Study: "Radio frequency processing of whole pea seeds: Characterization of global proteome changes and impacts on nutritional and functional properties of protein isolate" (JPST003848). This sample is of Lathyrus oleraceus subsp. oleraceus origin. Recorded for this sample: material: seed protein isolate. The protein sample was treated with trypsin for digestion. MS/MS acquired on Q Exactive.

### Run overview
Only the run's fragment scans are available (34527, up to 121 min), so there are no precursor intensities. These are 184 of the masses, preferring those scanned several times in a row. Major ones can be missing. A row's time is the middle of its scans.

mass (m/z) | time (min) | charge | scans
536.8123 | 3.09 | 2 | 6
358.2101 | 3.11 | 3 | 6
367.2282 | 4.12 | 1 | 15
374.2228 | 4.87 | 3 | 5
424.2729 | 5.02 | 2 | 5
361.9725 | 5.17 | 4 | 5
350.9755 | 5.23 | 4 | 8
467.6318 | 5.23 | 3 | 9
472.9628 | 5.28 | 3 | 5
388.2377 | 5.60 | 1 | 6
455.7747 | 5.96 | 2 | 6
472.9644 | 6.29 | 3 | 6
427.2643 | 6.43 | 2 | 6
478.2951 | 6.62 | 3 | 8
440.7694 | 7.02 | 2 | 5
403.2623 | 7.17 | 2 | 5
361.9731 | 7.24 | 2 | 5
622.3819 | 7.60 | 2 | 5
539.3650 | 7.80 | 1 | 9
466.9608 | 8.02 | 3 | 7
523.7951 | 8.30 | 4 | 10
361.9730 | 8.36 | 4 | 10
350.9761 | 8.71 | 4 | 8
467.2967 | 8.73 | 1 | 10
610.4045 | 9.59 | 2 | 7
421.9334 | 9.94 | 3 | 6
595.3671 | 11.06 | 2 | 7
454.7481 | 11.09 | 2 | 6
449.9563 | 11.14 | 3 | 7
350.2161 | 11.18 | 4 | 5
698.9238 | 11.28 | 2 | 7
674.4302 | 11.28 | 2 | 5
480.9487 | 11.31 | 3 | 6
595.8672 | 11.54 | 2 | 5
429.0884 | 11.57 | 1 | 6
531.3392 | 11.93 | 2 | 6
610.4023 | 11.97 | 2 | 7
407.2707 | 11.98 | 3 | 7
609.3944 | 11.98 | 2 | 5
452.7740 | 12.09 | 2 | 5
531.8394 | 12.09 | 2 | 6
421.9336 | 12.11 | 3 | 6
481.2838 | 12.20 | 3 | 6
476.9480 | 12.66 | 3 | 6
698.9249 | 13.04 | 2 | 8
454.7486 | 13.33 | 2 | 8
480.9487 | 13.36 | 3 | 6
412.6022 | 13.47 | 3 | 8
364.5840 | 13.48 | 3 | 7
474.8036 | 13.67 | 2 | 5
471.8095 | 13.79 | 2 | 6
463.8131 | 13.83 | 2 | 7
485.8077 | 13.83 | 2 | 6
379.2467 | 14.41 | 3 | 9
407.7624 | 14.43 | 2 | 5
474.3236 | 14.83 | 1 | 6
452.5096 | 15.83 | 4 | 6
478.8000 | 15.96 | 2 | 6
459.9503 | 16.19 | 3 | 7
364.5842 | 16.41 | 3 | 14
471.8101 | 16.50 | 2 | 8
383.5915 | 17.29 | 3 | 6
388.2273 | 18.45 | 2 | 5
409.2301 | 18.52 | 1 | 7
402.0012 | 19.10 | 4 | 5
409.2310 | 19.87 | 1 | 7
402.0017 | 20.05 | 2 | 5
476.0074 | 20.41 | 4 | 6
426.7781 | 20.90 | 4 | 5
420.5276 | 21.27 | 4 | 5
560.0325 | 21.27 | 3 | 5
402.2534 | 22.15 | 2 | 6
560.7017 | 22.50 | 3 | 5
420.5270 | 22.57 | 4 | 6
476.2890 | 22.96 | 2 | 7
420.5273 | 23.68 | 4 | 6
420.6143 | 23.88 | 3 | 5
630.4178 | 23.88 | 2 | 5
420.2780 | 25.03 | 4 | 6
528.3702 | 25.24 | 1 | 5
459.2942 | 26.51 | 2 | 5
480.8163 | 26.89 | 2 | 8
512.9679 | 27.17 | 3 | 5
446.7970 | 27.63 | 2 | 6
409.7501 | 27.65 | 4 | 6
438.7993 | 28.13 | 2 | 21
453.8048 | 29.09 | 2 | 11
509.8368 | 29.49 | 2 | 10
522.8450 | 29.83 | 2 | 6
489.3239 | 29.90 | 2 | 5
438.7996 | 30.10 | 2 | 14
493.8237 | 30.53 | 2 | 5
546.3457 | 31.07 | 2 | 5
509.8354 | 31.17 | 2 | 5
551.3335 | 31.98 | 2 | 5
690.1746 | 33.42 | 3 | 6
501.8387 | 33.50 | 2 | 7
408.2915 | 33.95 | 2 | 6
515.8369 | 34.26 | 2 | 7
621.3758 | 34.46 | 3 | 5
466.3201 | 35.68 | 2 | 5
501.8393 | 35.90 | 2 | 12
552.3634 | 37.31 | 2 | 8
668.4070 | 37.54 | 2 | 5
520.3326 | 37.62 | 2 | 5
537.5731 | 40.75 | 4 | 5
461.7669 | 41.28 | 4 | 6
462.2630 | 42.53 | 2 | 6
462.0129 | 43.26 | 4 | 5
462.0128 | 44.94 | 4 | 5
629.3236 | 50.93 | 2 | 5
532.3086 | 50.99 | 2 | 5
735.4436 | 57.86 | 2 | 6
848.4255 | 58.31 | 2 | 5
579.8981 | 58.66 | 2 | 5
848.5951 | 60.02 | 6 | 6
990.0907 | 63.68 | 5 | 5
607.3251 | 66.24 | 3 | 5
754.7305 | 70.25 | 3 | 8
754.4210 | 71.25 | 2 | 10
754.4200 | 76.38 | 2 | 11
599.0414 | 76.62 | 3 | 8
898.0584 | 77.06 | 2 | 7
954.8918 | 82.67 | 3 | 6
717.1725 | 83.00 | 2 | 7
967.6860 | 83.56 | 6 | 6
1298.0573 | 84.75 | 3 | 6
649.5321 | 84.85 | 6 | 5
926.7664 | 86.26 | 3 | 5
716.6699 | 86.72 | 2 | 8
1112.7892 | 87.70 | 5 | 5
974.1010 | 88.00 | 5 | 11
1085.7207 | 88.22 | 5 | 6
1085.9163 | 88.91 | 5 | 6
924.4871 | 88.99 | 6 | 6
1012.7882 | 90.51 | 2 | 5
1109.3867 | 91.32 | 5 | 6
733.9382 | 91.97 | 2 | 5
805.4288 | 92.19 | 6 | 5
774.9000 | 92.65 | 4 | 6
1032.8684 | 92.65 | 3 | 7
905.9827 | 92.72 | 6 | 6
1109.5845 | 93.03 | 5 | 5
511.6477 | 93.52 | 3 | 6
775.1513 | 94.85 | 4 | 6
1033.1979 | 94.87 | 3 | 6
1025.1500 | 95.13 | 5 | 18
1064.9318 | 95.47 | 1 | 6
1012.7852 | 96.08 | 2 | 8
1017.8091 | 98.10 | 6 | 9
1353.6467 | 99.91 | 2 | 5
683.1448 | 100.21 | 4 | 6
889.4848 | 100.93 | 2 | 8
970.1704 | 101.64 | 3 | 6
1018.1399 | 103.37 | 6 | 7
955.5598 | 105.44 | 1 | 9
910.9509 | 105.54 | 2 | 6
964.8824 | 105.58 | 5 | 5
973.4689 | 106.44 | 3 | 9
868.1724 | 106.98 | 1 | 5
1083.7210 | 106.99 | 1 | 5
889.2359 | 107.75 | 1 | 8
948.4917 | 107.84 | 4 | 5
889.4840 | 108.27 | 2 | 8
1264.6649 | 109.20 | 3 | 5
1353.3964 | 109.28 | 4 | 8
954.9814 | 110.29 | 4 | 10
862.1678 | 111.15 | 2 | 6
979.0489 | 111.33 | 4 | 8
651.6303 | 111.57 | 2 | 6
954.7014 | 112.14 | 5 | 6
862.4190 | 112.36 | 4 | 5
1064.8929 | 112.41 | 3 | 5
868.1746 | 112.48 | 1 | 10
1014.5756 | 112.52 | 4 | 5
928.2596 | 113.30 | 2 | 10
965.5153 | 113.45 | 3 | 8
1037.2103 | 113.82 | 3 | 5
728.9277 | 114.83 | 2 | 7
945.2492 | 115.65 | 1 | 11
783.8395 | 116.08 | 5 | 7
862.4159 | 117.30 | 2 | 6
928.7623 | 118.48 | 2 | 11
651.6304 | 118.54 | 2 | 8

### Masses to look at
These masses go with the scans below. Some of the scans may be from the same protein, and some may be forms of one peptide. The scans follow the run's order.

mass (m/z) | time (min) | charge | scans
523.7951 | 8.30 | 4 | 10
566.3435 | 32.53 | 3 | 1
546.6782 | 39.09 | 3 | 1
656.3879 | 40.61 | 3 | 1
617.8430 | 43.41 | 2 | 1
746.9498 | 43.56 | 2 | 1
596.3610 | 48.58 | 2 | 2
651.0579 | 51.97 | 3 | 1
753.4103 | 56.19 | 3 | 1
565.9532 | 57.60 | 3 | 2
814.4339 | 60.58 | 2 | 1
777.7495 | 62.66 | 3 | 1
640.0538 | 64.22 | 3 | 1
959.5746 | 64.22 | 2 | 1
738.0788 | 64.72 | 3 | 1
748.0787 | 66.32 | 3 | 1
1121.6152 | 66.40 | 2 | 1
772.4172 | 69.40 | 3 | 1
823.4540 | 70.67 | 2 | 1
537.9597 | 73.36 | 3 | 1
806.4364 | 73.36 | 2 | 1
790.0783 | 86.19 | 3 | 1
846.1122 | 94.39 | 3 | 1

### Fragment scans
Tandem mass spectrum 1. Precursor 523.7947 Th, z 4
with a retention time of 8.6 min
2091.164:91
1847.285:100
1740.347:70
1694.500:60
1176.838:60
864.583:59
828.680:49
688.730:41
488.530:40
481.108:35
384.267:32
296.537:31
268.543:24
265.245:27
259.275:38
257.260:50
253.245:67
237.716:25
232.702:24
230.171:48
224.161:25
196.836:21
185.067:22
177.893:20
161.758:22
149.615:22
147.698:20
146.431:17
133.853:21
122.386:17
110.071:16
Candidate sequences: no reliable match

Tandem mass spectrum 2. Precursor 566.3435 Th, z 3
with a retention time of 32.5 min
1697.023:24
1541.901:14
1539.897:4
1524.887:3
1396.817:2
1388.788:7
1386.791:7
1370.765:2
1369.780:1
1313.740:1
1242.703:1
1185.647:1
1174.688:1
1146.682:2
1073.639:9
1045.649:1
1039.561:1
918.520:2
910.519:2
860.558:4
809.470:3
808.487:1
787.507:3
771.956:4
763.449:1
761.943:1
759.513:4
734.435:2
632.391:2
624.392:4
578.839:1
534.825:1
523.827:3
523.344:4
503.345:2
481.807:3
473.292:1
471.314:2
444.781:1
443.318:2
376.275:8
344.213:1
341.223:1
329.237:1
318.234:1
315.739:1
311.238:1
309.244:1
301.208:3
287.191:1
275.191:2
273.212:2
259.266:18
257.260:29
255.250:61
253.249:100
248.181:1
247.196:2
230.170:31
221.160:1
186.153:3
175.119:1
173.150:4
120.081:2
Candidate sequences:
1. [+229.1629]-AK[+229.1629]ETGQTFK[+229.1629] - probable
Annotation:
m/z 120.08: Imm-F
m/z 230.17: tag ion
m/z 273.21: a1
m/z 301.21: b1
m/z 376.28: y1
m/z 444.78: b4^2+
m/z 473.29: b5^2+
m/z 523.34: y2
m/z 578.84: b7-18^2+
m/z 624.39: y3
m/z 734.44: y4-18
m/z 759.51: a3
m/z 787.51: b3
m/z 809.47: y5
m/z 910.52: y6
m/z 1039.56: y7
m/z 1073.64: b6
m/z 1146.68: a7
m/z 1174.69: b7
m/z 1396.82: y8
m/z 1697.02: precursor

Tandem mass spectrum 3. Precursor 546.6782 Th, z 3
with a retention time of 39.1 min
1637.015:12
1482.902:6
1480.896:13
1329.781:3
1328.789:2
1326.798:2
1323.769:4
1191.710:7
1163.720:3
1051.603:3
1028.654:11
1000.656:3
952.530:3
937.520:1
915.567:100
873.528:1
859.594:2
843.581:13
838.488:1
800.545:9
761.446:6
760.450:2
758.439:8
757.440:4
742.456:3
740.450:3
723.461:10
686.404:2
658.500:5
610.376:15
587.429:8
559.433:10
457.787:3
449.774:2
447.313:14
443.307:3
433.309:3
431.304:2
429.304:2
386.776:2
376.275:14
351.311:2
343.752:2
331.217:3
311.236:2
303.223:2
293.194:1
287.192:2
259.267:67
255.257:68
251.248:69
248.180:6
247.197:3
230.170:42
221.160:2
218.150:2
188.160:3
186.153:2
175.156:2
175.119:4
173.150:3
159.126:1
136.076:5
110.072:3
Candidate sequences:
1. [+229.1629]-K[+229.1629]VNDIYAK[+229.1629] - secure
Annotation:
m/z 136.08: Imm-Y
m/z 230.17: tag ion
m/z 343.75: b2^2+
m/z 376.28: y1
m/z 429.30: y2-18
m/z 447.31: y2
m/z 449.77: b4-17^2+
m/z 559.43: a1
m/z 587.43: b1
m/z 610.38: y3
m/z 658.50: a2
m/z 723.46: y4
m/z 800.55: b3
m/z 838.49: y5
m/z 915.57: b4
m/z 952.53: y6
m/z 1000.66: a5
m/z 1028.65: b5
m/z 1051.60: y7
m/z 1163.72: a6
m/z 1191.71: b6

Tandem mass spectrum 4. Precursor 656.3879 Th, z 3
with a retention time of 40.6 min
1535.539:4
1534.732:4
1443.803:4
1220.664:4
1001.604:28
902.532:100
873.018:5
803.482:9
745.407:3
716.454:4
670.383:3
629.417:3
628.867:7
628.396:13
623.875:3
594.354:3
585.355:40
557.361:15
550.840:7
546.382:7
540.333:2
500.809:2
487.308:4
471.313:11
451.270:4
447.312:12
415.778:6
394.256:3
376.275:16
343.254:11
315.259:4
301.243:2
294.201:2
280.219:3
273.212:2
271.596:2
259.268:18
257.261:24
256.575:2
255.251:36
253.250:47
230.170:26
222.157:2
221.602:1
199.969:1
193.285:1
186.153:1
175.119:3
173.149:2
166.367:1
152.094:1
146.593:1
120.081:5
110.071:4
Candidate sequences:
1. [+229.1629]-K[+229.1629]AEDVVSSM[+15.9949]VAK[+229.1629] - secure
Annotation:
m/z 230.17: tag ion
m/z 376.28: y1
m/z 394.26: b3^2+
m/z 447.31: y2
m/z 546.38: y3
m/z 550.84: b6^2+
m/z 585.36: b7-18^2+
m/z 594.35: b7^2+
m/z 628.87: b8-18^2+
m/z 629.42: y4-64
m/z 716.45: y5-64
m/z 803.48: y6-64
m/z 902.53: b4
m/z 1001.60: b5

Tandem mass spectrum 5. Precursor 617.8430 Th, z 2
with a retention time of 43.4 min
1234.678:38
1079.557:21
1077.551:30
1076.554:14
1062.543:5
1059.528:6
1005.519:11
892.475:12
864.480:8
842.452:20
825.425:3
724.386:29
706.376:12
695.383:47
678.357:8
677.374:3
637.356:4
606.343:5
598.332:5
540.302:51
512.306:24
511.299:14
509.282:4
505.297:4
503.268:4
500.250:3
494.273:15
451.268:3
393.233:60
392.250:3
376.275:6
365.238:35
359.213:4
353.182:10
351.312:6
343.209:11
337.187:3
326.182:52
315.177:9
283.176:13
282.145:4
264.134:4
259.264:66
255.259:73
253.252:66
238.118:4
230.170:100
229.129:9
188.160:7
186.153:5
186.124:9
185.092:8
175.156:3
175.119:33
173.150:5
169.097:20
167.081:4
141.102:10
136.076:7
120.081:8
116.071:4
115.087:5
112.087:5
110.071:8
Candidate sequences:
1. [+229.1629]-YFPSPAPAR - secure
Annotation:
m/z 112.09: Imm-R-17
m/z 120.08: Imm-F
m/z 136.08: Imm-Y
m/z 141.10: PA-28 internal
m/z 167.08: PS-18 internal
m/z 169.10: PA internal
m/z 175.12: y1
m/z 185.09: PS internal
m/z 229.13: y2-17
m/z 230.17: tag ion
m/z 264.13: PSP-18 internal
m/z 282.15: PSP internal
m/z 326.18: y3-17
m/z 337.19: PAPA internal
m/z 343.21: y3
m/z 353.18: PSPA internal
m/z 365.24: a1
m/z 393.23: b1
m/z 494.27: y5-17
m/z 511.30: y5
m/z 512.31: a2
m/z 540.30: b2
m/z 598.33: y6
m/z 637.36: b3
m/z 677.37: y7-18
m/z 678.36: y7-17
m/z 695.38: y7
m/z 706.38: b4-18
m/z 724.39: b4
m/z 825.43: y8-17
m/z 842.45: y8
m/z 864.48: a6
m/z 892.48: b6
m/z 1234.68: precursor

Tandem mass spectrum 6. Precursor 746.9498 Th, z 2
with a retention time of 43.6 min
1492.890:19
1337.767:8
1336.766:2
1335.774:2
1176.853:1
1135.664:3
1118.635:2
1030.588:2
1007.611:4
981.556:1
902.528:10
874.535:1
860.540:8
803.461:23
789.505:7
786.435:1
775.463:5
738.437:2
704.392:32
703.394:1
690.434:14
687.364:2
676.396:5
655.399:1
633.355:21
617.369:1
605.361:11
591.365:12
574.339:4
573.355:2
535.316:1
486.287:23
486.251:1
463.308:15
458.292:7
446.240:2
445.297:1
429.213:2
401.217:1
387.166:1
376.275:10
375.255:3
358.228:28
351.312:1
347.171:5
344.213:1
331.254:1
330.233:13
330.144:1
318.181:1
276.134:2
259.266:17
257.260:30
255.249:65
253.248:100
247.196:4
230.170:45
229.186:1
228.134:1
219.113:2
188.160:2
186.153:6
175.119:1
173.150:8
Candidate sequences:
1. [+229.1629]-QQFAVVQSK[+229.1629] - secure
Annotation:
m/z 219.11: FA internal
m/z 228.13: VQ internal
m/z 230.17: tag ion
m/z 276.13: QF internal
m/z 318.18: FAV internal
m/z 330.23: a1
m/z 347.17: QFA internal
m/z 358.23: b1
m/z 376.28: y1
m/z 445.30: y2-18
m/z 446.24: QFAV internal
m/z 458.29: a2
m/z 463.31: y2
m/z 486.29: b2
m/z 573.36: y3-18
m/z 574.34: y3-17
m/z 591.37: y3
m/z 605.36: a3
m/z 633.36: b3
m/z 676.40: a4
m/z 687.36: b4-17
m/z 690.43: y4
m/z 704.39: b4
m/z 738.44: precursor-17^2+
m/z 775.46: a5
m/z 786.44: b5-17
m/z 789.51: y5
m/z 803.46: b5
m/z 860.54: y6
m/z 874.54: a6
m/z 902.53: b6
m/z 1007.61: y7
m/z 1030.59: b7
m/z 1118.64: y8-17
m/z 1135.66: y8
m/z 1492.89: precursor

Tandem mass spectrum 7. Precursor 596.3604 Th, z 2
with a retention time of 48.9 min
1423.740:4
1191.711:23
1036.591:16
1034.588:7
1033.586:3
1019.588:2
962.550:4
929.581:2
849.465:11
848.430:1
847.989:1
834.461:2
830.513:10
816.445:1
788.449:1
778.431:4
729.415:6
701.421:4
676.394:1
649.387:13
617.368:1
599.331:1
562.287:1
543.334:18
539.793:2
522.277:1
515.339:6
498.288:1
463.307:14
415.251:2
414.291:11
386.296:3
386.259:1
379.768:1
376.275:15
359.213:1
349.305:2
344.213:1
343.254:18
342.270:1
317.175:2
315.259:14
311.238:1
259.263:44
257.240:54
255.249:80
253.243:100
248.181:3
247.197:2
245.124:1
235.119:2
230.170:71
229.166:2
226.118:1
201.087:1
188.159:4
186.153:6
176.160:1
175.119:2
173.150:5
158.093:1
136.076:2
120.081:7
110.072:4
Candidate sequences: not identified

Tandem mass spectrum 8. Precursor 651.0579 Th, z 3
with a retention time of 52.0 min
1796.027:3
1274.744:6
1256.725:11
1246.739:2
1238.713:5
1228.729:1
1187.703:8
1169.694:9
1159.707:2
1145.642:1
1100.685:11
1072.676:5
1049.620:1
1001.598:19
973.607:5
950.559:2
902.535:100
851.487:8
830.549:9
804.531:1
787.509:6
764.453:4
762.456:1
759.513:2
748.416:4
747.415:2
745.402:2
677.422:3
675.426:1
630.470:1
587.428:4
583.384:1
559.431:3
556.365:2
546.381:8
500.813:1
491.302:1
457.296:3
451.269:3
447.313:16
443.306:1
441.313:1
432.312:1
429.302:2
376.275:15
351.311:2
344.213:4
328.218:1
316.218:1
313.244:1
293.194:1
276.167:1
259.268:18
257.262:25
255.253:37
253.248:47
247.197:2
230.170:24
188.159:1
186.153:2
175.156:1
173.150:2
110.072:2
Compared with scan 4, this peptide measures about 15.99 Da lighter. Shared peaks include scan 4's b4, b5, y1, y2 and y3.
Candidate sequences:
1. [+229.1629]-K[+229.1629]AEDVVSSMVAK[+229.1629] - secure
Annotation:
m/z 230.17: tag ion
m/z 376.28: y1
m/z 429.30: y2-18
m/z 447.31: y2
m/z 546.38: y3
m/z 559.43: a1
m/z 587.43: b1
m/z 630.47: a2
m/z 677.42: y4
m/z 759.51: a3
m/z 764.45: y5
m/z 787.51: b3
m/z 851.49: y6
m/z 902.54: b4
m/z 950.56: y7
m/z 973.61: a5
m/z 1001.60: b5
m/z 1049.62: y8
m/z 1159.71: a7
m/z 1169.69: b7-18
m/z 1187.70: b7
m/z 1246.74: a8
m/z 1256.73: b8-18
m/z 1274.74: b8

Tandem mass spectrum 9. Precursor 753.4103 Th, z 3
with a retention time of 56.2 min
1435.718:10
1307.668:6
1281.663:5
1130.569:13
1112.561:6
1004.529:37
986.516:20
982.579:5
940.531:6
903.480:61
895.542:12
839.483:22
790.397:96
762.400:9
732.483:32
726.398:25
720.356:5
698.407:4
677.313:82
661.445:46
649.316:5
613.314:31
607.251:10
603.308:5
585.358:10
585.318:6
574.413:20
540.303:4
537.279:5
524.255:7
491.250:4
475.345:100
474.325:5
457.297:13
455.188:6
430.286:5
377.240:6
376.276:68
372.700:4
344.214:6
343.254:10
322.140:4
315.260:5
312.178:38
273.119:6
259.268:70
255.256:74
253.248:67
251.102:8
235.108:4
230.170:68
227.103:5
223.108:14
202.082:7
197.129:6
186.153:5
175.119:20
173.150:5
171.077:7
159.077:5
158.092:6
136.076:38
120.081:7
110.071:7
Candidate sequences:
1. [+229.1629]-NM[+15.9949]GEILTSGGASYASVVK[+229.1629] - secure
Annotation:
m/z 136.08: Imm-Y
m/z 159.08: AS internal
m/z 202.08: SGG internal
m/z 223.11: SY-28 internal
m/z 230.17: tag ion
m/z 235.11: YA internal
m/z 251.10: SY internal
m/z 273.12: SGGA internal
m/z 322.14: ASY internal
m/z 344.21: b1
m/z 376.28: y1
m/z 475.35: y2
m/z 491.25: b2
m/z 574.41: y3
m/z 613.31: b4-64
m/z 649.32: a4
m/z 661.45: y4
m/z 677.31: b4
m/z 726.40: y13-17^2+
m/z 732.48: y5
m/z 762.40: a5
m/z 790.40: b5
m/z 839.48: b6-64
m/z 895.54: y6
m/z 903.48: b6
m/z 940.53: b7-64
m/z 982.58: y7
m/z 986.52: b7-18
m/z 1004.53: b7
m/z 1130.57: b9-18

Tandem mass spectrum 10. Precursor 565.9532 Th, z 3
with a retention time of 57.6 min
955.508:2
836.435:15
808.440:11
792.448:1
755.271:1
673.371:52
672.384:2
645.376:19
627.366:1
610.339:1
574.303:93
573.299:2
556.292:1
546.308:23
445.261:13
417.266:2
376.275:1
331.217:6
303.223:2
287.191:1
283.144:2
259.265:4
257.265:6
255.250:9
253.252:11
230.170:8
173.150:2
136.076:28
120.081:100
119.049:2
Candidate sequences: none found

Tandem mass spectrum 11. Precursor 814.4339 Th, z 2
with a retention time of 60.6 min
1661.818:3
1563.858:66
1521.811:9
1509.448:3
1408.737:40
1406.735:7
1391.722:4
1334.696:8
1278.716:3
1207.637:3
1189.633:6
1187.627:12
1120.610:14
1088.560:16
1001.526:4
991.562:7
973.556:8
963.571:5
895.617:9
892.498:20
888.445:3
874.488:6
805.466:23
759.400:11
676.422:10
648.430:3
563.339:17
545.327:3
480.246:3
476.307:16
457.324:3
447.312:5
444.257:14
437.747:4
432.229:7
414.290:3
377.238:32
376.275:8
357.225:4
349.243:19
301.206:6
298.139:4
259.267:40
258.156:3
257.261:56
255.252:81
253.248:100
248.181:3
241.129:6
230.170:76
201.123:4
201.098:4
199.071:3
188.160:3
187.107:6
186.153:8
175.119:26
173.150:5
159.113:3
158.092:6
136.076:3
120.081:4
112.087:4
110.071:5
Candidate sequences:
1. [+229.1629]-FVSLESVESVM[+15.9949]R - secure
Annotation:
m/z 112.09: Imm-R-17
m/z 120.08: Imm-F
m/z 158.09: y1-17
m/z 175.12: y1
m/z 230.17: tag ion
m/z 258.16: y2-64
m/z 349.24: a1
m/z 357.23: y3-64
m/z 377.24: b1
m/z 444.26: y4-64
m/z 476.31: b2
m/z 545.33: b3-18
m/z 563.34: b3
m/z 648.43: a4
m/z 676.42: b4
m/z 759.40: y7-64
m/z 805.47: b5
m/z 874.49: b6-18
m/z 888.45: y8-64
m/z 892.50: b6
m/z 963.57: a7
m/z 973.56: b7-18
m/z 991.56: b7
m/z 1001.53: y9-64
m/z 1088.56: y10-64
m/z 1120.61: b8
m/z 1187.63: y11-64
m/z 1189.63: b9-18
m/z 1207.64: b9

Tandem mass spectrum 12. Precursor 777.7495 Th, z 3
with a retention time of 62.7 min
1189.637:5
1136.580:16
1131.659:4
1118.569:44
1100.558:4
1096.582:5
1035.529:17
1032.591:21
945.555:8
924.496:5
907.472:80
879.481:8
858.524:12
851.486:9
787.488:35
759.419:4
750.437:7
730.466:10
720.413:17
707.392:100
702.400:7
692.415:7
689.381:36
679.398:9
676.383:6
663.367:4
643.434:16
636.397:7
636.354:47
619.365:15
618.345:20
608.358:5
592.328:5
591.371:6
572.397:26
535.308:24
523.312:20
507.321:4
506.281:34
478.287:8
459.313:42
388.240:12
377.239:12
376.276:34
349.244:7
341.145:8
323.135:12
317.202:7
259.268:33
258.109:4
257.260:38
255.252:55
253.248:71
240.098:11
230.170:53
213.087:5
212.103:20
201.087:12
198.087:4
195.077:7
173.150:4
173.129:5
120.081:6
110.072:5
Candidate sequences:
1. [+229.1629]-SAFTAAEQTVSSAGSAIM[+15.9949]K[+229.1629] - secure
Annotation:
m/z 120.08: Imm-F
m/z 201.09: AE internal
m/z 230.17: tag ion
m/z 240.10: EQ-18 internal
m/z 258.11: EQ internal
m/z 317.20: b1
m/z 376.28: y1
m/z 388.24: b2
m/z 459.31: y2-64
m/z 506.28: y2-17
m/z 523.31: y2
m/z 535.31: b3
m/z 572.40: y3-64
m/z 608.36: a4
m/z 618.35: b4-18
m/z 619.37: y3-17
m/z 636.35: b4
m/z 636.40: y3
m/z 643.43: y4-64
m/z 679.40: a5
m/z 689.38: b5-18
m/z 707.39: b5
m/z 730.47: y5-64
m/z 787.49: y6-64
m/z 851.49: y6
m/z 858.52: y7-64
m/z 879.48: a7
m/z 907.47: b7
m/z 945.56: y8-64
m/z 1032.59: y9-64
m/z 1035.53: b8
m/z 1096.58: y9
m/z 1118.57: b9-18
m/z 1131.66: y10-64
m/z 1136.58: b9

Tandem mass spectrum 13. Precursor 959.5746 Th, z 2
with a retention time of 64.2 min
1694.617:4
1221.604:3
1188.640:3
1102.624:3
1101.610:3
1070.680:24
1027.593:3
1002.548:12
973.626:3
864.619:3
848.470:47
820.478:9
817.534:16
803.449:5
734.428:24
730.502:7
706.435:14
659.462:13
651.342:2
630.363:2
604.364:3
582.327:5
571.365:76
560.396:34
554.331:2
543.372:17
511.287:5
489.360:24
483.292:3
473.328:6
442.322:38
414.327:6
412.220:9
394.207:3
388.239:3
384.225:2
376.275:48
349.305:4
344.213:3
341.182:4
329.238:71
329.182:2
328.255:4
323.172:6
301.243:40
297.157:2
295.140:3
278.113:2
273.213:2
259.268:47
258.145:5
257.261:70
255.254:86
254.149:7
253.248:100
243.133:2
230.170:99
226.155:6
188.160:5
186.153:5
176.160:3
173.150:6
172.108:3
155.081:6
Candidate sequences:
1. [+229.1629]-VIEYNPGVSAVAIK[+229.1629] - secure
Annotation:
m/z 155.08: PG internal
m/z 230.17: tag ion
m/z 243.13: IE internal
m/z 254.15: PGV internal
m/z 258.15: VSA internal
m/z 278.11: YN internal
m/z 301.24: a1
m/z 329.18: SAVA internal
m/z 329.24: b1
m/z 341.18: PGVS internal
m/z 376.28: y1
m/z 412.22: PGVSA internal
m/z 414.33: a2
m/z 442.32: b2
m/z 489.36: y2
m/z 511.29: PGVSAV internal
m/z 543.37: a3
m/z 560.40: y3
m/z 571.37: b3
m/z 659.46: y4
m/z 706.44: a4
m/z 730.50: y5
m/z 734.43: b4
m/z 817.53: y6
m/z 820.48: a5
m/z 848.47: b5
m/z 973.63: y8
m/z 1002.55: b7
m/z 1070.68: y9
m/z 1101.61: b8
m/z 1188.64: b9

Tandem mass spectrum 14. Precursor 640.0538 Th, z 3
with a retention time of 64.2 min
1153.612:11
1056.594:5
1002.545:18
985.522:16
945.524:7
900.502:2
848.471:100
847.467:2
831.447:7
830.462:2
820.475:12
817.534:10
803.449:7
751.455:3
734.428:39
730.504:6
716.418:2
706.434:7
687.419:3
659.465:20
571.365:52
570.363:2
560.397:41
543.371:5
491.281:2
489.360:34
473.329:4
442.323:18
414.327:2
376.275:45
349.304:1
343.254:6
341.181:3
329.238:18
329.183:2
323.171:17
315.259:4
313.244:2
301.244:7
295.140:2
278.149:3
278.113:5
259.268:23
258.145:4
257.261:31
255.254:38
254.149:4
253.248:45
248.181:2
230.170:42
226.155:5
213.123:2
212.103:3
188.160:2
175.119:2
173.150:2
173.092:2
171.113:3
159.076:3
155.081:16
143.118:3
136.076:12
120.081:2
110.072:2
Same neutral mass as scan 13, in a different charge state and at about the same time. Shared peaks include scan 13's b5, b7, y1, y2, y3, y4, y5 and y6.
Candidate sequences:
1. [+229.1629]-VIEYNPGVSAVAIK[+229.1629] - secure
Annotation:
m/z 136.08: Imm-Y
m/z 143.12: AV-28 internal
m/z 155.08: PG internal
m/z 159.08: SA internal
m/z 171.11: AV internal
m/z 212.10: NP internal
m/z 230.17: tag ion
m/z 254.15: PGV internal
m/z 258.15: VSA internal
m/z 278.11: YN internal
m/z 301.24: a1
m/z 329.18: SAVA internal
m/z 329.24: b1
m/z 341.18: PGVS internal
m/z 376.28: y1
m/z 414.33: a2
m/z 442.32: b2
m/z 489.36: y2
m/z 543.37: a3
m/z 560.40: y3
m/z 571.37: b3
m/z 659.47: y4
m/z 706.43: a4
m/z 716.42: b4-18
m/z 730.50: y5
m/z 734.43: b4
m/z 817.53: y6
m/z 820.48: a5
m/z 830.46: b5-18
m/z 831.45: b5-17
m/z 848.47: b5
m/z 945.52: b6
m/z 985.52: b7-17
m/z 1002.55: b7

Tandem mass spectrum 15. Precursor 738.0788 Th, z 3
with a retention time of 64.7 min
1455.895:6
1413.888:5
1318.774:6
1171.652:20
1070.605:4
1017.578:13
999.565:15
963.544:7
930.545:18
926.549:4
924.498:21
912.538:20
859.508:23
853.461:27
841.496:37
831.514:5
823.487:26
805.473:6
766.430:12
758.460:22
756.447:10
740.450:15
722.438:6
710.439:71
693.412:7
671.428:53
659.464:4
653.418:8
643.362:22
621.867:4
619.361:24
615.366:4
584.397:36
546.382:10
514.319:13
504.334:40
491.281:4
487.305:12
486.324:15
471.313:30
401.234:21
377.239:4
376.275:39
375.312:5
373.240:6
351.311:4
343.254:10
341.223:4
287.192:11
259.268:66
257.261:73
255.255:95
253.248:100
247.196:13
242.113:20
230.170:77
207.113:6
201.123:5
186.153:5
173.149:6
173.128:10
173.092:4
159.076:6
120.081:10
Candidate sequences:
1. [+229.1629]-LQLSSTASATVASFDQK[+229.1629] - secure
Annotation:
m/z 120.08: Imm-F
m/z 230.17: tag ion
m/z 343.25: b1
m/z 376.28: y1
m/z 471.31: b2
m/z 486.32: y2-18
m/z 487.31: y2-17
m/z 504.33: y2
m/z 584.40: b3
m/z 619.36: y3
m/z 653.42: b4-18
m/z 671.43: b4
m/z 740.45: b5-18
m/z 758.46: b5
m/z 766.43: y4
m/z 831.51: a6
m/z 841.50: b6-18
m/z 853.46: y5
m/z 859.51: b6
m/z 912.54: b7-18
m/z 924.50: y6
m/z 930.55: b7
m/z 999.57: b8-18
m/z 1017.58: b8
m/z 1070.61: b9-18
m/z 1171.65: b10-18

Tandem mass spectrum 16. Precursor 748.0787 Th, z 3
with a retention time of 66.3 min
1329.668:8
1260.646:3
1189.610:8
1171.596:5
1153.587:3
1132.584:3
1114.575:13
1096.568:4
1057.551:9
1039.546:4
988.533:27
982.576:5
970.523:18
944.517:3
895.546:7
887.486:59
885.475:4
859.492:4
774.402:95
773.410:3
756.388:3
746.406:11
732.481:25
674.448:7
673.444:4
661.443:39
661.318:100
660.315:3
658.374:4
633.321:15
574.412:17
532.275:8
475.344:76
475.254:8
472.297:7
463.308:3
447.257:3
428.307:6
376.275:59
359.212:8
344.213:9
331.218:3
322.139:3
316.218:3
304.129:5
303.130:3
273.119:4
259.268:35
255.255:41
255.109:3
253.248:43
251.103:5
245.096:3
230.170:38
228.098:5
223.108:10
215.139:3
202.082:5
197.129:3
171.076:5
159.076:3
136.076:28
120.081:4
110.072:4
Compared with scan 9, the neutral mass is about 15.99 Da lighter. The peaks in common include scan 9's b1, y1, y2, y3, y4, y5, y6 and y7. Moved by the same mass: scan 9's b2 to 475.25, b4 to 661.32, b5 to 774.40, b6 to 887.49, b7 to 988.53.
Candidate sequences:
1. [+229.1629]-NMGEILTSGGASYASVVK[+229.1629] - secure
Annotation:
m/z 136.08: Imm-Y
m/z 159.08: AS internal
m/z 197.13: LT-18 internal
m/z 202.08: SGG internal
m/z 215.14: LT internal
m/z 223.11: SY-28 internal
m/z 230.17: tag ion
m/z 251.10: SY internal
m/z 273.12: SGGA internal
m/z 303.13: TSGG internal
m/z 304.13: ASY-18 internal
m/z 316.22: a1
m/z 322.14: ASY internal
m/z 344.21: b1
m/z 376.28: y1
m/z 447.26: a2
m/z 475.25: b2
m/z 475.34: y2
m/z 532.28: b3
m/z 574.41: y3
m/z 633.32: a4
m/z 661.32: b4
m/z 661.44: y4
m/z 732.48: y5
m/z 746.41: a5
m/z 756.39: b5-18
m/z 774.40: b5
m/z 859.49: a6
m/z 887.49: b6
m/z 895.55: y6
m/z 970.52: b7-18
m/z 982.58: y7
m/z 988.53: b7
m/z 1057.55: b8-18
m/z 1114.58: b9-18
m/z 1132.58: b9
m/z 1171.60: b10-18
m/z 1189.61: b10
m/z 1260.65: b11
m/z 1329.67: b12-18

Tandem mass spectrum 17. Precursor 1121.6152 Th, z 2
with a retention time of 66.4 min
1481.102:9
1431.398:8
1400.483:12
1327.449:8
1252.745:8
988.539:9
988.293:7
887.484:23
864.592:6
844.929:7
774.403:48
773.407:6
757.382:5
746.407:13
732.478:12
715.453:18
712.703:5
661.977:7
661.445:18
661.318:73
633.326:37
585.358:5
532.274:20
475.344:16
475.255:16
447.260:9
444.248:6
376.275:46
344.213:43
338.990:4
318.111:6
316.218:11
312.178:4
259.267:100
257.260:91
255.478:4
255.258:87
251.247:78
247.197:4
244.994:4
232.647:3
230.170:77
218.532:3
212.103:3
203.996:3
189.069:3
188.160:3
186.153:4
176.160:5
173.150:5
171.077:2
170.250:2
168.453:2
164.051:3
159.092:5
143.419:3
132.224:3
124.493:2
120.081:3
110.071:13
The same neutral mass as scan 16, in a different charge state and at about the same time. The peaks in common include that scan's b4, b5, b6, b7, y1, y2, y4 and y5.
Candidate sequences:
1. [+229.1629]-NMGEILTSGGASYASVVK[+229.1629] - secure
Annotation:
m/z 230.17: tag ion
m/z 316.22: a1
m/z 318.11: MGE internal
m/z 344.21: b1
m/z 376.28: y1
m/z 447.26: a2
m/z 475.26: b2
m/z 475.34: y2
m/z 532.27: b3
m/z 633.33: a4
m/z 661.32: b4
m/z 661.45: y4
m/z 715.45: y5-17
m/z 732.48: y5
m/z 746.41: a5
m/z 757.38: b5-17
m/z 774.40: b5
m/z 887.48: b6
m/z 988.54: b7

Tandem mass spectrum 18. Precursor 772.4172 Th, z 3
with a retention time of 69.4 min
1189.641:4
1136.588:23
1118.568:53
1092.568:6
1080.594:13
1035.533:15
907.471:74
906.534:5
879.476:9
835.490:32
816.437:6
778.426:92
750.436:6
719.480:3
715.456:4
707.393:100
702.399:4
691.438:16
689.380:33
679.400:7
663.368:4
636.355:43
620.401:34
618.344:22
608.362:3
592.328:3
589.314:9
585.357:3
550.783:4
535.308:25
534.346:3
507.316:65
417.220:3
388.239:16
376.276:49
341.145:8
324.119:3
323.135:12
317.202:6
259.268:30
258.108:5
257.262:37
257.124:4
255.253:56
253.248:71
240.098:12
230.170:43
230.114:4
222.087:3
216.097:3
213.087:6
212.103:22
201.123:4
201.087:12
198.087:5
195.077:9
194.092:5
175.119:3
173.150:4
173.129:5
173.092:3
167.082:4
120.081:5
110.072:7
Against scan 12, the neutral mass is about 16.00 Da lighter. The peaks in common include scan 12's b2, b3, b4, b5, b7, b8, b9 and y1. Shifted by that mass: that scan's y2 to 507.32, y3 to 620.40, y6 to 835.49, y9 to 1080.59.
Candidate sequences:
1. [+229.1629]-SAFTAAEQTVSSAGSAIMK[+229.1629] - secure
Annotation:
m/z 120.08: Imm-F
m/z 173.09: TA internal
m/z 173.13: TV-28 internal
m/z 198.09: SAG-18 internal
m/z 201.09: AE internal
m/z 201.12: TV internal
m/z 212.10: QT-18 internal
m/z 216.10: SAG internal
m/z 230.11: QT internal
m/z 230.17: tag ion
m/z 240.10: EQ-18 internal
m/z 258.11: EQ internal
m/z 317.20: b1
m/z 376.28: y1
m/z 388.24: b2
m/z 507.32: y2
m/z 535.31: b3
m/z 608.36: a4
m/z 618.34: b4-18
m/z 620.40: y3
m/z 636.36: b4
m/z 679.40: a5
m/z 689.38: b5-18
m/z 691.44: y4
m/z 707.39: b5
m/z 750.44: a6
m/z 778.43: b6
m/z 835.49: y6
m/z 879.48: a7
m/z 906.53: y7
m/z 907.47: b7
m/z 1035.53: b8
m/z 1080.59: y9
m/z 1118.57: b9-18
m/z 1136.59: b9

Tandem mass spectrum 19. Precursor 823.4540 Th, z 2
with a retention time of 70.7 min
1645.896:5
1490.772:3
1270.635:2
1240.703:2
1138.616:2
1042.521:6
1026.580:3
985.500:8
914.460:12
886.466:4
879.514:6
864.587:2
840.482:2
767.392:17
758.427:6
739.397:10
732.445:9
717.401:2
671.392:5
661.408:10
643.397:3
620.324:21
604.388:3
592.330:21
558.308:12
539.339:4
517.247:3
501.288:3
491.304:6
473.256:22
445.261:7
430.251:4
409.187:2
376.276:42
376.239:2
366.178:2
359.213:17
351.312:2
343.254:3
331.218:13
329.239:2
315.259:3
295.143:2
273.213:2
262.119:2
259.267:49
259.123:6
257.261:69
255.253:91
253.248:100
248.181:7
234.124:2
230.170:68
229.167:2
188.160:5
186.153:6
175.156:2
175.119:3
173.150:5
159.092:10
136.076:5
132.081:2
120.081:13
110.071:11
Candidate sequences:
1. [+229.1629]-ENFFFAGIDK[+229.1629] - secure
Annotation:
m/z 120.08: Imm-F
m/z 230.17: tag ion
m/z 331.22: a1
m/z 359.21: b1
m/z 366.18: FFA internal
m/z 376.28: y1
m/z 409.19: NFF internal
m/z 445.26: a2
m/z 473.26: b2
m/z 491.30: y2
m/z 592.33: a3
m/z 604.39: y3
m/z 620.32: b3
m/z 643.40: y4-18
m/z 661.41: y4
m/z 732.45: y5
m/z 739.40: a4
m/z 767.39: b4
m/z 879.51: y6
m/z 886.47: a5
m/z 914.46: b5
m/z 985.50: b6
m/z 1026.58: y7
m/z 1042.52: b7
m/z 1270.64: b9
m/z 1645.90: precursor

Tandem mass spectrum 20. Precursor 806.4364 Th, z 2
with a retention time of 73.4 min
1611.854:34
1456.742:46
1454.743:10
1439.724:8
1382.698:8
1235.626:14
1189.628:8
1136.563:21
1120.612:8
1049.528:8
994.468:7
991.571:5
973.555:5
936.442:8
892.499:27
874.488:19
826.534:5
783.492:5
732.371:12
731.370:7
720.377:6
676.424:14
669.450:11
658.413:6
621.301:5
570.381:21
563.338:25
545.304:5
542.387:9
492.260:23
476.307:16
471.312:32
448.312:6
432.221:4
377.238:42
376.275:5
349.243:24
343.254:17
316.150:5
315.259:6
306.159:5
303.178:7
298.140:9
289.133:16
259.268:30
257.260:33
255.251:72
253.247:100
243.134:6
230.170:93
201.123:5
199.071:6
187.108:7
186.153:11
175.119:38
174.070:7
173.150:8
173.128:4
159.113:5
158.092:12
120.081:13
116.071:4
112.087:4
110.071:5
Relative to scan 11, this peptide measures about 15.99 Da lighter. Recurring here: that scan's b1, b2, b3, b4, b6, b7, b8 and y1.
Candidate sequences:
1. [+229.1629]-FVSLESVESVMR - secure
Annotation:
m/z 112.09: Imm-R-17
m/z 120.08: Imm-F
m/z 158.09: y1-17
m/z 175.12: y1
m/z 230.17: tag ion
m/z 289.13: y2-17
m/z 298.14: ESV-18 internal
m/z 306.16: y2
m/z 316.15: ESV internal
m/z 349.24: a1
m/z 377.24: b1
m/z 448.31: a2
m/z 476.31: b2
m/z 492.26: y4
m/z 563.34: b3
m/z 621.30: y5
m/z 658.41: b4-18
m/z 676.42: b4
m/z 720.38: y6
m/z 874.49: b6-18
m/z 892.50: b6
m/z 936.44: y8
m/z 973.56: b7-18
m/z 991.57: b7
m/z 1049.53: y9
m/z 1120.61: b8
m/z 1136.56: y10
m/z 1189.63: b9-18
m/z 1235.63: y11
m/z 1611.85: precursor

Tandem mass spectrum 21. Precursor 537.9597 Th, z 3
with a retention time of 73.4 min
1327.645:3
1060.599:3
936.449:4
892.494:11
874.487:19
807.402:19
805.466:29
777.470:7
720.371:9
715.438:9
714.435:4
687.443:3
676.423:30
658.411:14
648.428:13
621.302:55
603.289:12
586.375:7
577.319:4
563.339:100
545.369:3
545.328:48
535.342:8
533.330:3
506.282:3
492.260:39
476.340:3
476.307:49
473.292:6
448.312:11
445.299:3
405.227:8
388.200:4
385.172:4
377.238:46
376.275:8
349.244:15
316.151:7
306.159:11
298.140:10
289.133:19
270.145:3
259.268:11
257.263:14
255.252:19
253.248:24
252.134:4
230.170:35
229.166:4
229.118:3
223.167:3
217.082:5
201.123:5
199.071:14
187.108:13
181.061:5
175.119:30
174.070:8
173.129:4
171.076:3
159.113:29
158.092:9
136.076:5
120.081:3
Same neutral mass as scan 20, in a different charge state and at about the same time. Recurring here: that scan's b4, b6, y1, y2, y4, y5, y6 and y8.
Candidate sequences:
1. [+229.1629]-FVSLESVESVMR - secure
Annotation:
m/z 120.08: Imm-F
m/z 158.09: y1-17
m/z 159.11: VS-28 internal
m/z 173.13: SL-28 internal
m/z 175.12: y1
m/z 187.11: VS internal
m/z 199.07: ES-18 internal
m/z 201.12: SL internal
m/z 217.08: ES internal
m/z 229.12: VE internal
m/z 230.17: tag ion
m/z 289.13: y2-17
m/z 298.14: ESV-18 internal
m/z 306.16: y2
m/z 316.15: ESV internal
m/z 349.24: a1
m/z 377.24: b1
m/z 388.20: y3-17
m/z 405.23: y3
m/z 448.31: a2
m/z 476.31: b2
m/z 492.26: y4
m/z 535.34: a3
m/z 545.33: b3-18
m/z 563.34: b3
m/z 603.29: y5-18
m/z 621.30: y5
m/z 648.43: a4
m/z 658.41: b4-18
m/z 676.42: b4
m/z 720.37: y6
m/z 777.47: a5
m/z 805.47: b5
m/z 807.40: y7
m/z 874.49: b6-18
m/z 892.49: b6
m/z 936.45: y8

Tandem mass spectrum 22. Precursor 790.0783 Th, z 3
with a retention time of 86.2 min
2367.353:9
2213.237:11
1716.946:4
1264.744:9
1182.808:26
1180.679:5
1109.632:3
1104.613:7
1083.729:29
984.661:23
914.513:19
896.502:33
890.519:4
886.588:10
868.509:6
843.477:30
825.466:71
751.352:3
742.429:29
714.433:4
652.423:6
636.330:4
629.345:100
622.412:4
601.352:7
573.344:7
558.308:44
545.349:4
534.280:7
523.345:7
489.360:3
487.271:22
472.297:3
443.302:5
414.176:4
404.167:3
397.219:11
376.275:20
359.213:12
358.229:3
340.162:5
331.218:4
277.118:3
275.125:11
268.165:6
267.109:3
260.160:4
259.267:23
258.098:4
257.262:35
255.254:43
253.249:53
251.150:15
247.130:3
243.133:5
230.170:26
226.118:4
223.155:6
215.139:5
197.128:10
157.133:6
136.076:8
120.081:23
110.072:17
Candidate sequences:
1. [+229.1629]-GAEAALTAIEMASLFEHHLQ - secure
Annotation:
m/z 110.07: Imm-H
m/z 120.08: Imm-F
m/z 197.13: LT-18 internal
m/z 215.14: LT internal
m/z 223.16: HL-28 internal
m/z 230.17: tag ion
m/z 243.13: y2-17
m/z 247.13: HH-28 internal
m/z 251.15: HL internal
m/z 260.16: y2
m/z 267.11: EH internal
m/z 275.13: HH internal
m/z 277.12: FE internal
m/z 358.23: b2
m/z 397.22: y3
m/z 404.17: EHH internal
m/z 414.18: FEH internal
m/z 487.27: b3
m/z 534.28: y4
m/z 558.31: b4
m/z 601.35: a5
m/z 629.35: b5
m/z 714.43: a6
m/z 742.43: b6
m/z 825.47: b7-18
m/z 843.48: b7
m/z 896.50: b8-18
m/z 914.51: b8
Another precursor seems to contribute: [+229.1629]-EITLGFVDLLRDDYIK[+229.1629] [z=3] - y1 376.28, b2 472.30, y2 489.36, b3 573.34, y3 652.42, b6 890.52, b8 1104.61, y8 1264.74, b13 1716.95

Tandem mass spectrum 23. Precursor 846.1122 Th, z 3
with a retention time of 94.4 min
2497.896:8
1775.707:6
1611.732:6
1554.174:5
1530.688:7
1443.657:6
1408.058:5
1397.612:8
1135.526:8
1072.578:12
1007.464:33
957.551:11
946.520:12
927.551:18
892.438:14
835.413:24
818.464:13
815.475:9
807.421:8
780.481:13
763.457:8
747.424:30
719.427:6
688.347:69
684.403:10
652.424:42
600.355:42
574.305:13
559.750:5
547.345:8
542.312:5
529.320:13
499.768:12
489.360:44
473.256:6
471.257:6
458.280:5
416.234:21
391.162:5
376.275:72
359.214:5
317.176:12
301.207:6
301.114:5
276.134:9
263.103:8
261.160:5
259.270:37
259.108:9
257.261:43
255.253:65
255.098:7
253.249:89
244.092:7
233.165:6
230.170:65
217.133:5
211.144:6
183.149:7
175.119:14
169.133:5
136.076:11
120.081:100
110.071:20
Candidate sequences:
1. [+229.1629]-ADGTNFGDQFDVLFQYIK[+229.1629] - secure
Annotation:
m/z 120.08: Imm-F
m/z 136.08: Imm-Y
m/z 230.17: tag ion
m/z 233.17: LF-28 internal
m/z 244.09: DQ internal
m/z 261.16: LF internal
m/z 263.10: FD internal
m/z 276.13: QF internal
m/z 301.11: GDQ internal
m/z 301.21: b1
m/z 376.28: y1
m/z 391.16: DQF internal
m/z 416.23: b2
m/z 473.26: b3
m/z 489.36: y2
m/z 574.31: b4
m/z 652.42: y3
m/z 688.35: b5
m/z 763.46: y4-17
m/z 780.48: y4
m/z 807.42: a6
m/z 835.41: b6
m/z 892.44: b7
m/z 927.55: y5
m/z 1007.46: b8
m/z 1135.53: b9
m/z 1397.61: b11
Another precursor seems to contribute: [+229.1629]-EVAAFAQFGSDLDAATQALLNR [z=3] - y1 175.12, b2 458.28, b3 529.32, b4 600.36, b5 747.42, y7 815.48, b6 818.46, b7 946.52, y9 957.55, y10 1072.58

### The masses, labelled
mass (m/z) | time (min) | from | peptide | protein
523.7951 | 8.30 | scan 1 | no label | -
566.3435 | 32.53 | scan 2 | [+229.1629]-AK[+229.1629]ETGQTFK[+229.1629] | TMEM205-like domain-containing protein (A0A9D4ZYX6)
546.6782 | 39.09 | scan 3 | [+229.1629]-K[+229.1629]VNDIYAK[+229.1629] | Uncharacterized protein (A0A9D5AJ66)
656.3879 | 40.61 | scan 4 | [+229.1629]-K[+229.1629]AEDVVSSM[+15.9949]VAK[+229.1629] | RRM domain-containing protein (A0A9D4YEH8)
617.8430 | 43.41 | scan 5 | [+229.1629]-YFPSPAPAR | Uncharacterized protein (A0A9D5AJ66)
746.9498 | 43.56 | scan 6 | [+229.1629]-QQFAVVQSK[+229.1629] | TMEM205-like domain-containing protein (A0A9D4ZYX6)
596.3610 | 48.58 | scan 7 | no label | -
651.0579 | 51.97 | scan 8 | [+229.1629]-K[+229.1629]AEDVVSSMVAK[+229.1629] | RRM domain-containing protein (A0A9D4YEH8)
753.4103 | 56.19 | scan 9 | [+229.1629]-NM[+15.9949]GEILTSGGASYASVVK[+229.1629] | Uncharacterized protein (A0A9D5AJ66)
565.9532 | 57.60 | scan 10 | no label | -
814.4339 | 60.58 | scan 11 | [+229.1629]-FVSLESVESVM[+15.9949]R | TMEM205-like domain-containing protein (A0A9D4ZYX6)
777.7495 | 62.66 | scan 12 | [+229.1629]-SAFTAAEQTVSSAGSAIM[+15.9949]K[+229.1629] | RRM domain-containing protein (A0A9D4YEH8)
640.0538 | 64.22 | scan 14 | [+229.1629]-VIEYNPGVSAVAIK[+229.1629] | 3-hydroxyacyl-[acyl-carrier-protein] dehydratase (A0A9D4VLV9)
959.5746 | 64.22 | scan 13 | [+229.1629]-VIEYNPGVSAVAIK[+229.1629] | 3-hydroxyacyl-[acyl-carrier-protein] dehydratase (A0A9D4VLV9)
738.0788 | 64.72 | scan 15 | [+229.1629]-LQLSSTASATVASFDQK[+229.1629] | RRM domain-containing protein (A0A9D4YEH8)
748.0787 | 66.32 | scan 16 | [+229.1629]-NMGEILTSGGASYASVVK[+229.1629] | Uncharacterized protein (A0A9D5AJ66)
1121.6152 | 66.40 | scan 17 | [+229.1629]-NMGEILTSGGASYASVVK[+229.1629] | Uncharacterized protein (A0A9D5AJ66)
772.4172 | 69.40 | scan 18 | [+229.1629]-SAFTAAEQTVSSAGSAIMK[+229.1629] | RRM domain-containing protein (A0A9D4YEH8)
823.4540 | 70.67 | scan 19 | [+229.1629]-ENFFFAGIDK[+229.1629] | 3-hydroxyacyl-[acyl-carrier-protein] dehydratase (A0A9D4VLV9)
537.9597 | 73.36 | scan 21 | [+229.1629]-FVSLESVESVMR | TMEM205-like domain-containing protein (A0A9D4ZYX6)
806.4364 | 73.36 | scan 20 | [+229.1629]-FVSLESVESVMR | TMEM205-like domain-containing protein (A0A9D4ZYX6)
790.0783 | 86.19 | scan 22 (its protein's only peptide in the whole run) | [+229.1629]-GAEAALTAIEMASLFEHHLQ | 6,7-dimethyl-8-ribityllumazine synthase (A0A9D4WQC0) (rests on one peptide)
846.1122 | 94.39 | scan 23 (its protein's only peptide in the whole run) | [+229.1629]-ADGTNFGDQFDVLFQYIK[+229.1629] | Folylpolyglutamate synthase (A0A9D4YCZ1) (rests on one peptide)

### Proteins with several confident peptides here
- Scans 2, 6, 11, 20 and 21: 3 peptides of TMEM205-like domain-containing protein (KIW84_074683, A0A9D4ZYX6). These scans cover residues 295-303, 320-331 and 363-371 of its 539 residues.
- Scans 3, 5, 9, 16 and 17: 3 peptides of Uncharacterized protein (KIW84_054967, A0A9D5AJ66). These scans cover residues 119-136 and 149-165 of its 187 residues.
- Scans 4, 8, 12, 15 and 18: 3 peptides of RRM domain-containing protein (KIW84_024009, A0A9D4YEH8). These scans cover residues 119-130, 149-165 and 198-216 of its 296 residues.
- Scans 13, 14 and 19: 2 peptides of 3-hydroxyacyl-[acyl-carrier-protein] dehydratase (KIW84_072486, A0A9D4VLV9). These scans cover residues 96-109 and 155-164 of its 220 residues.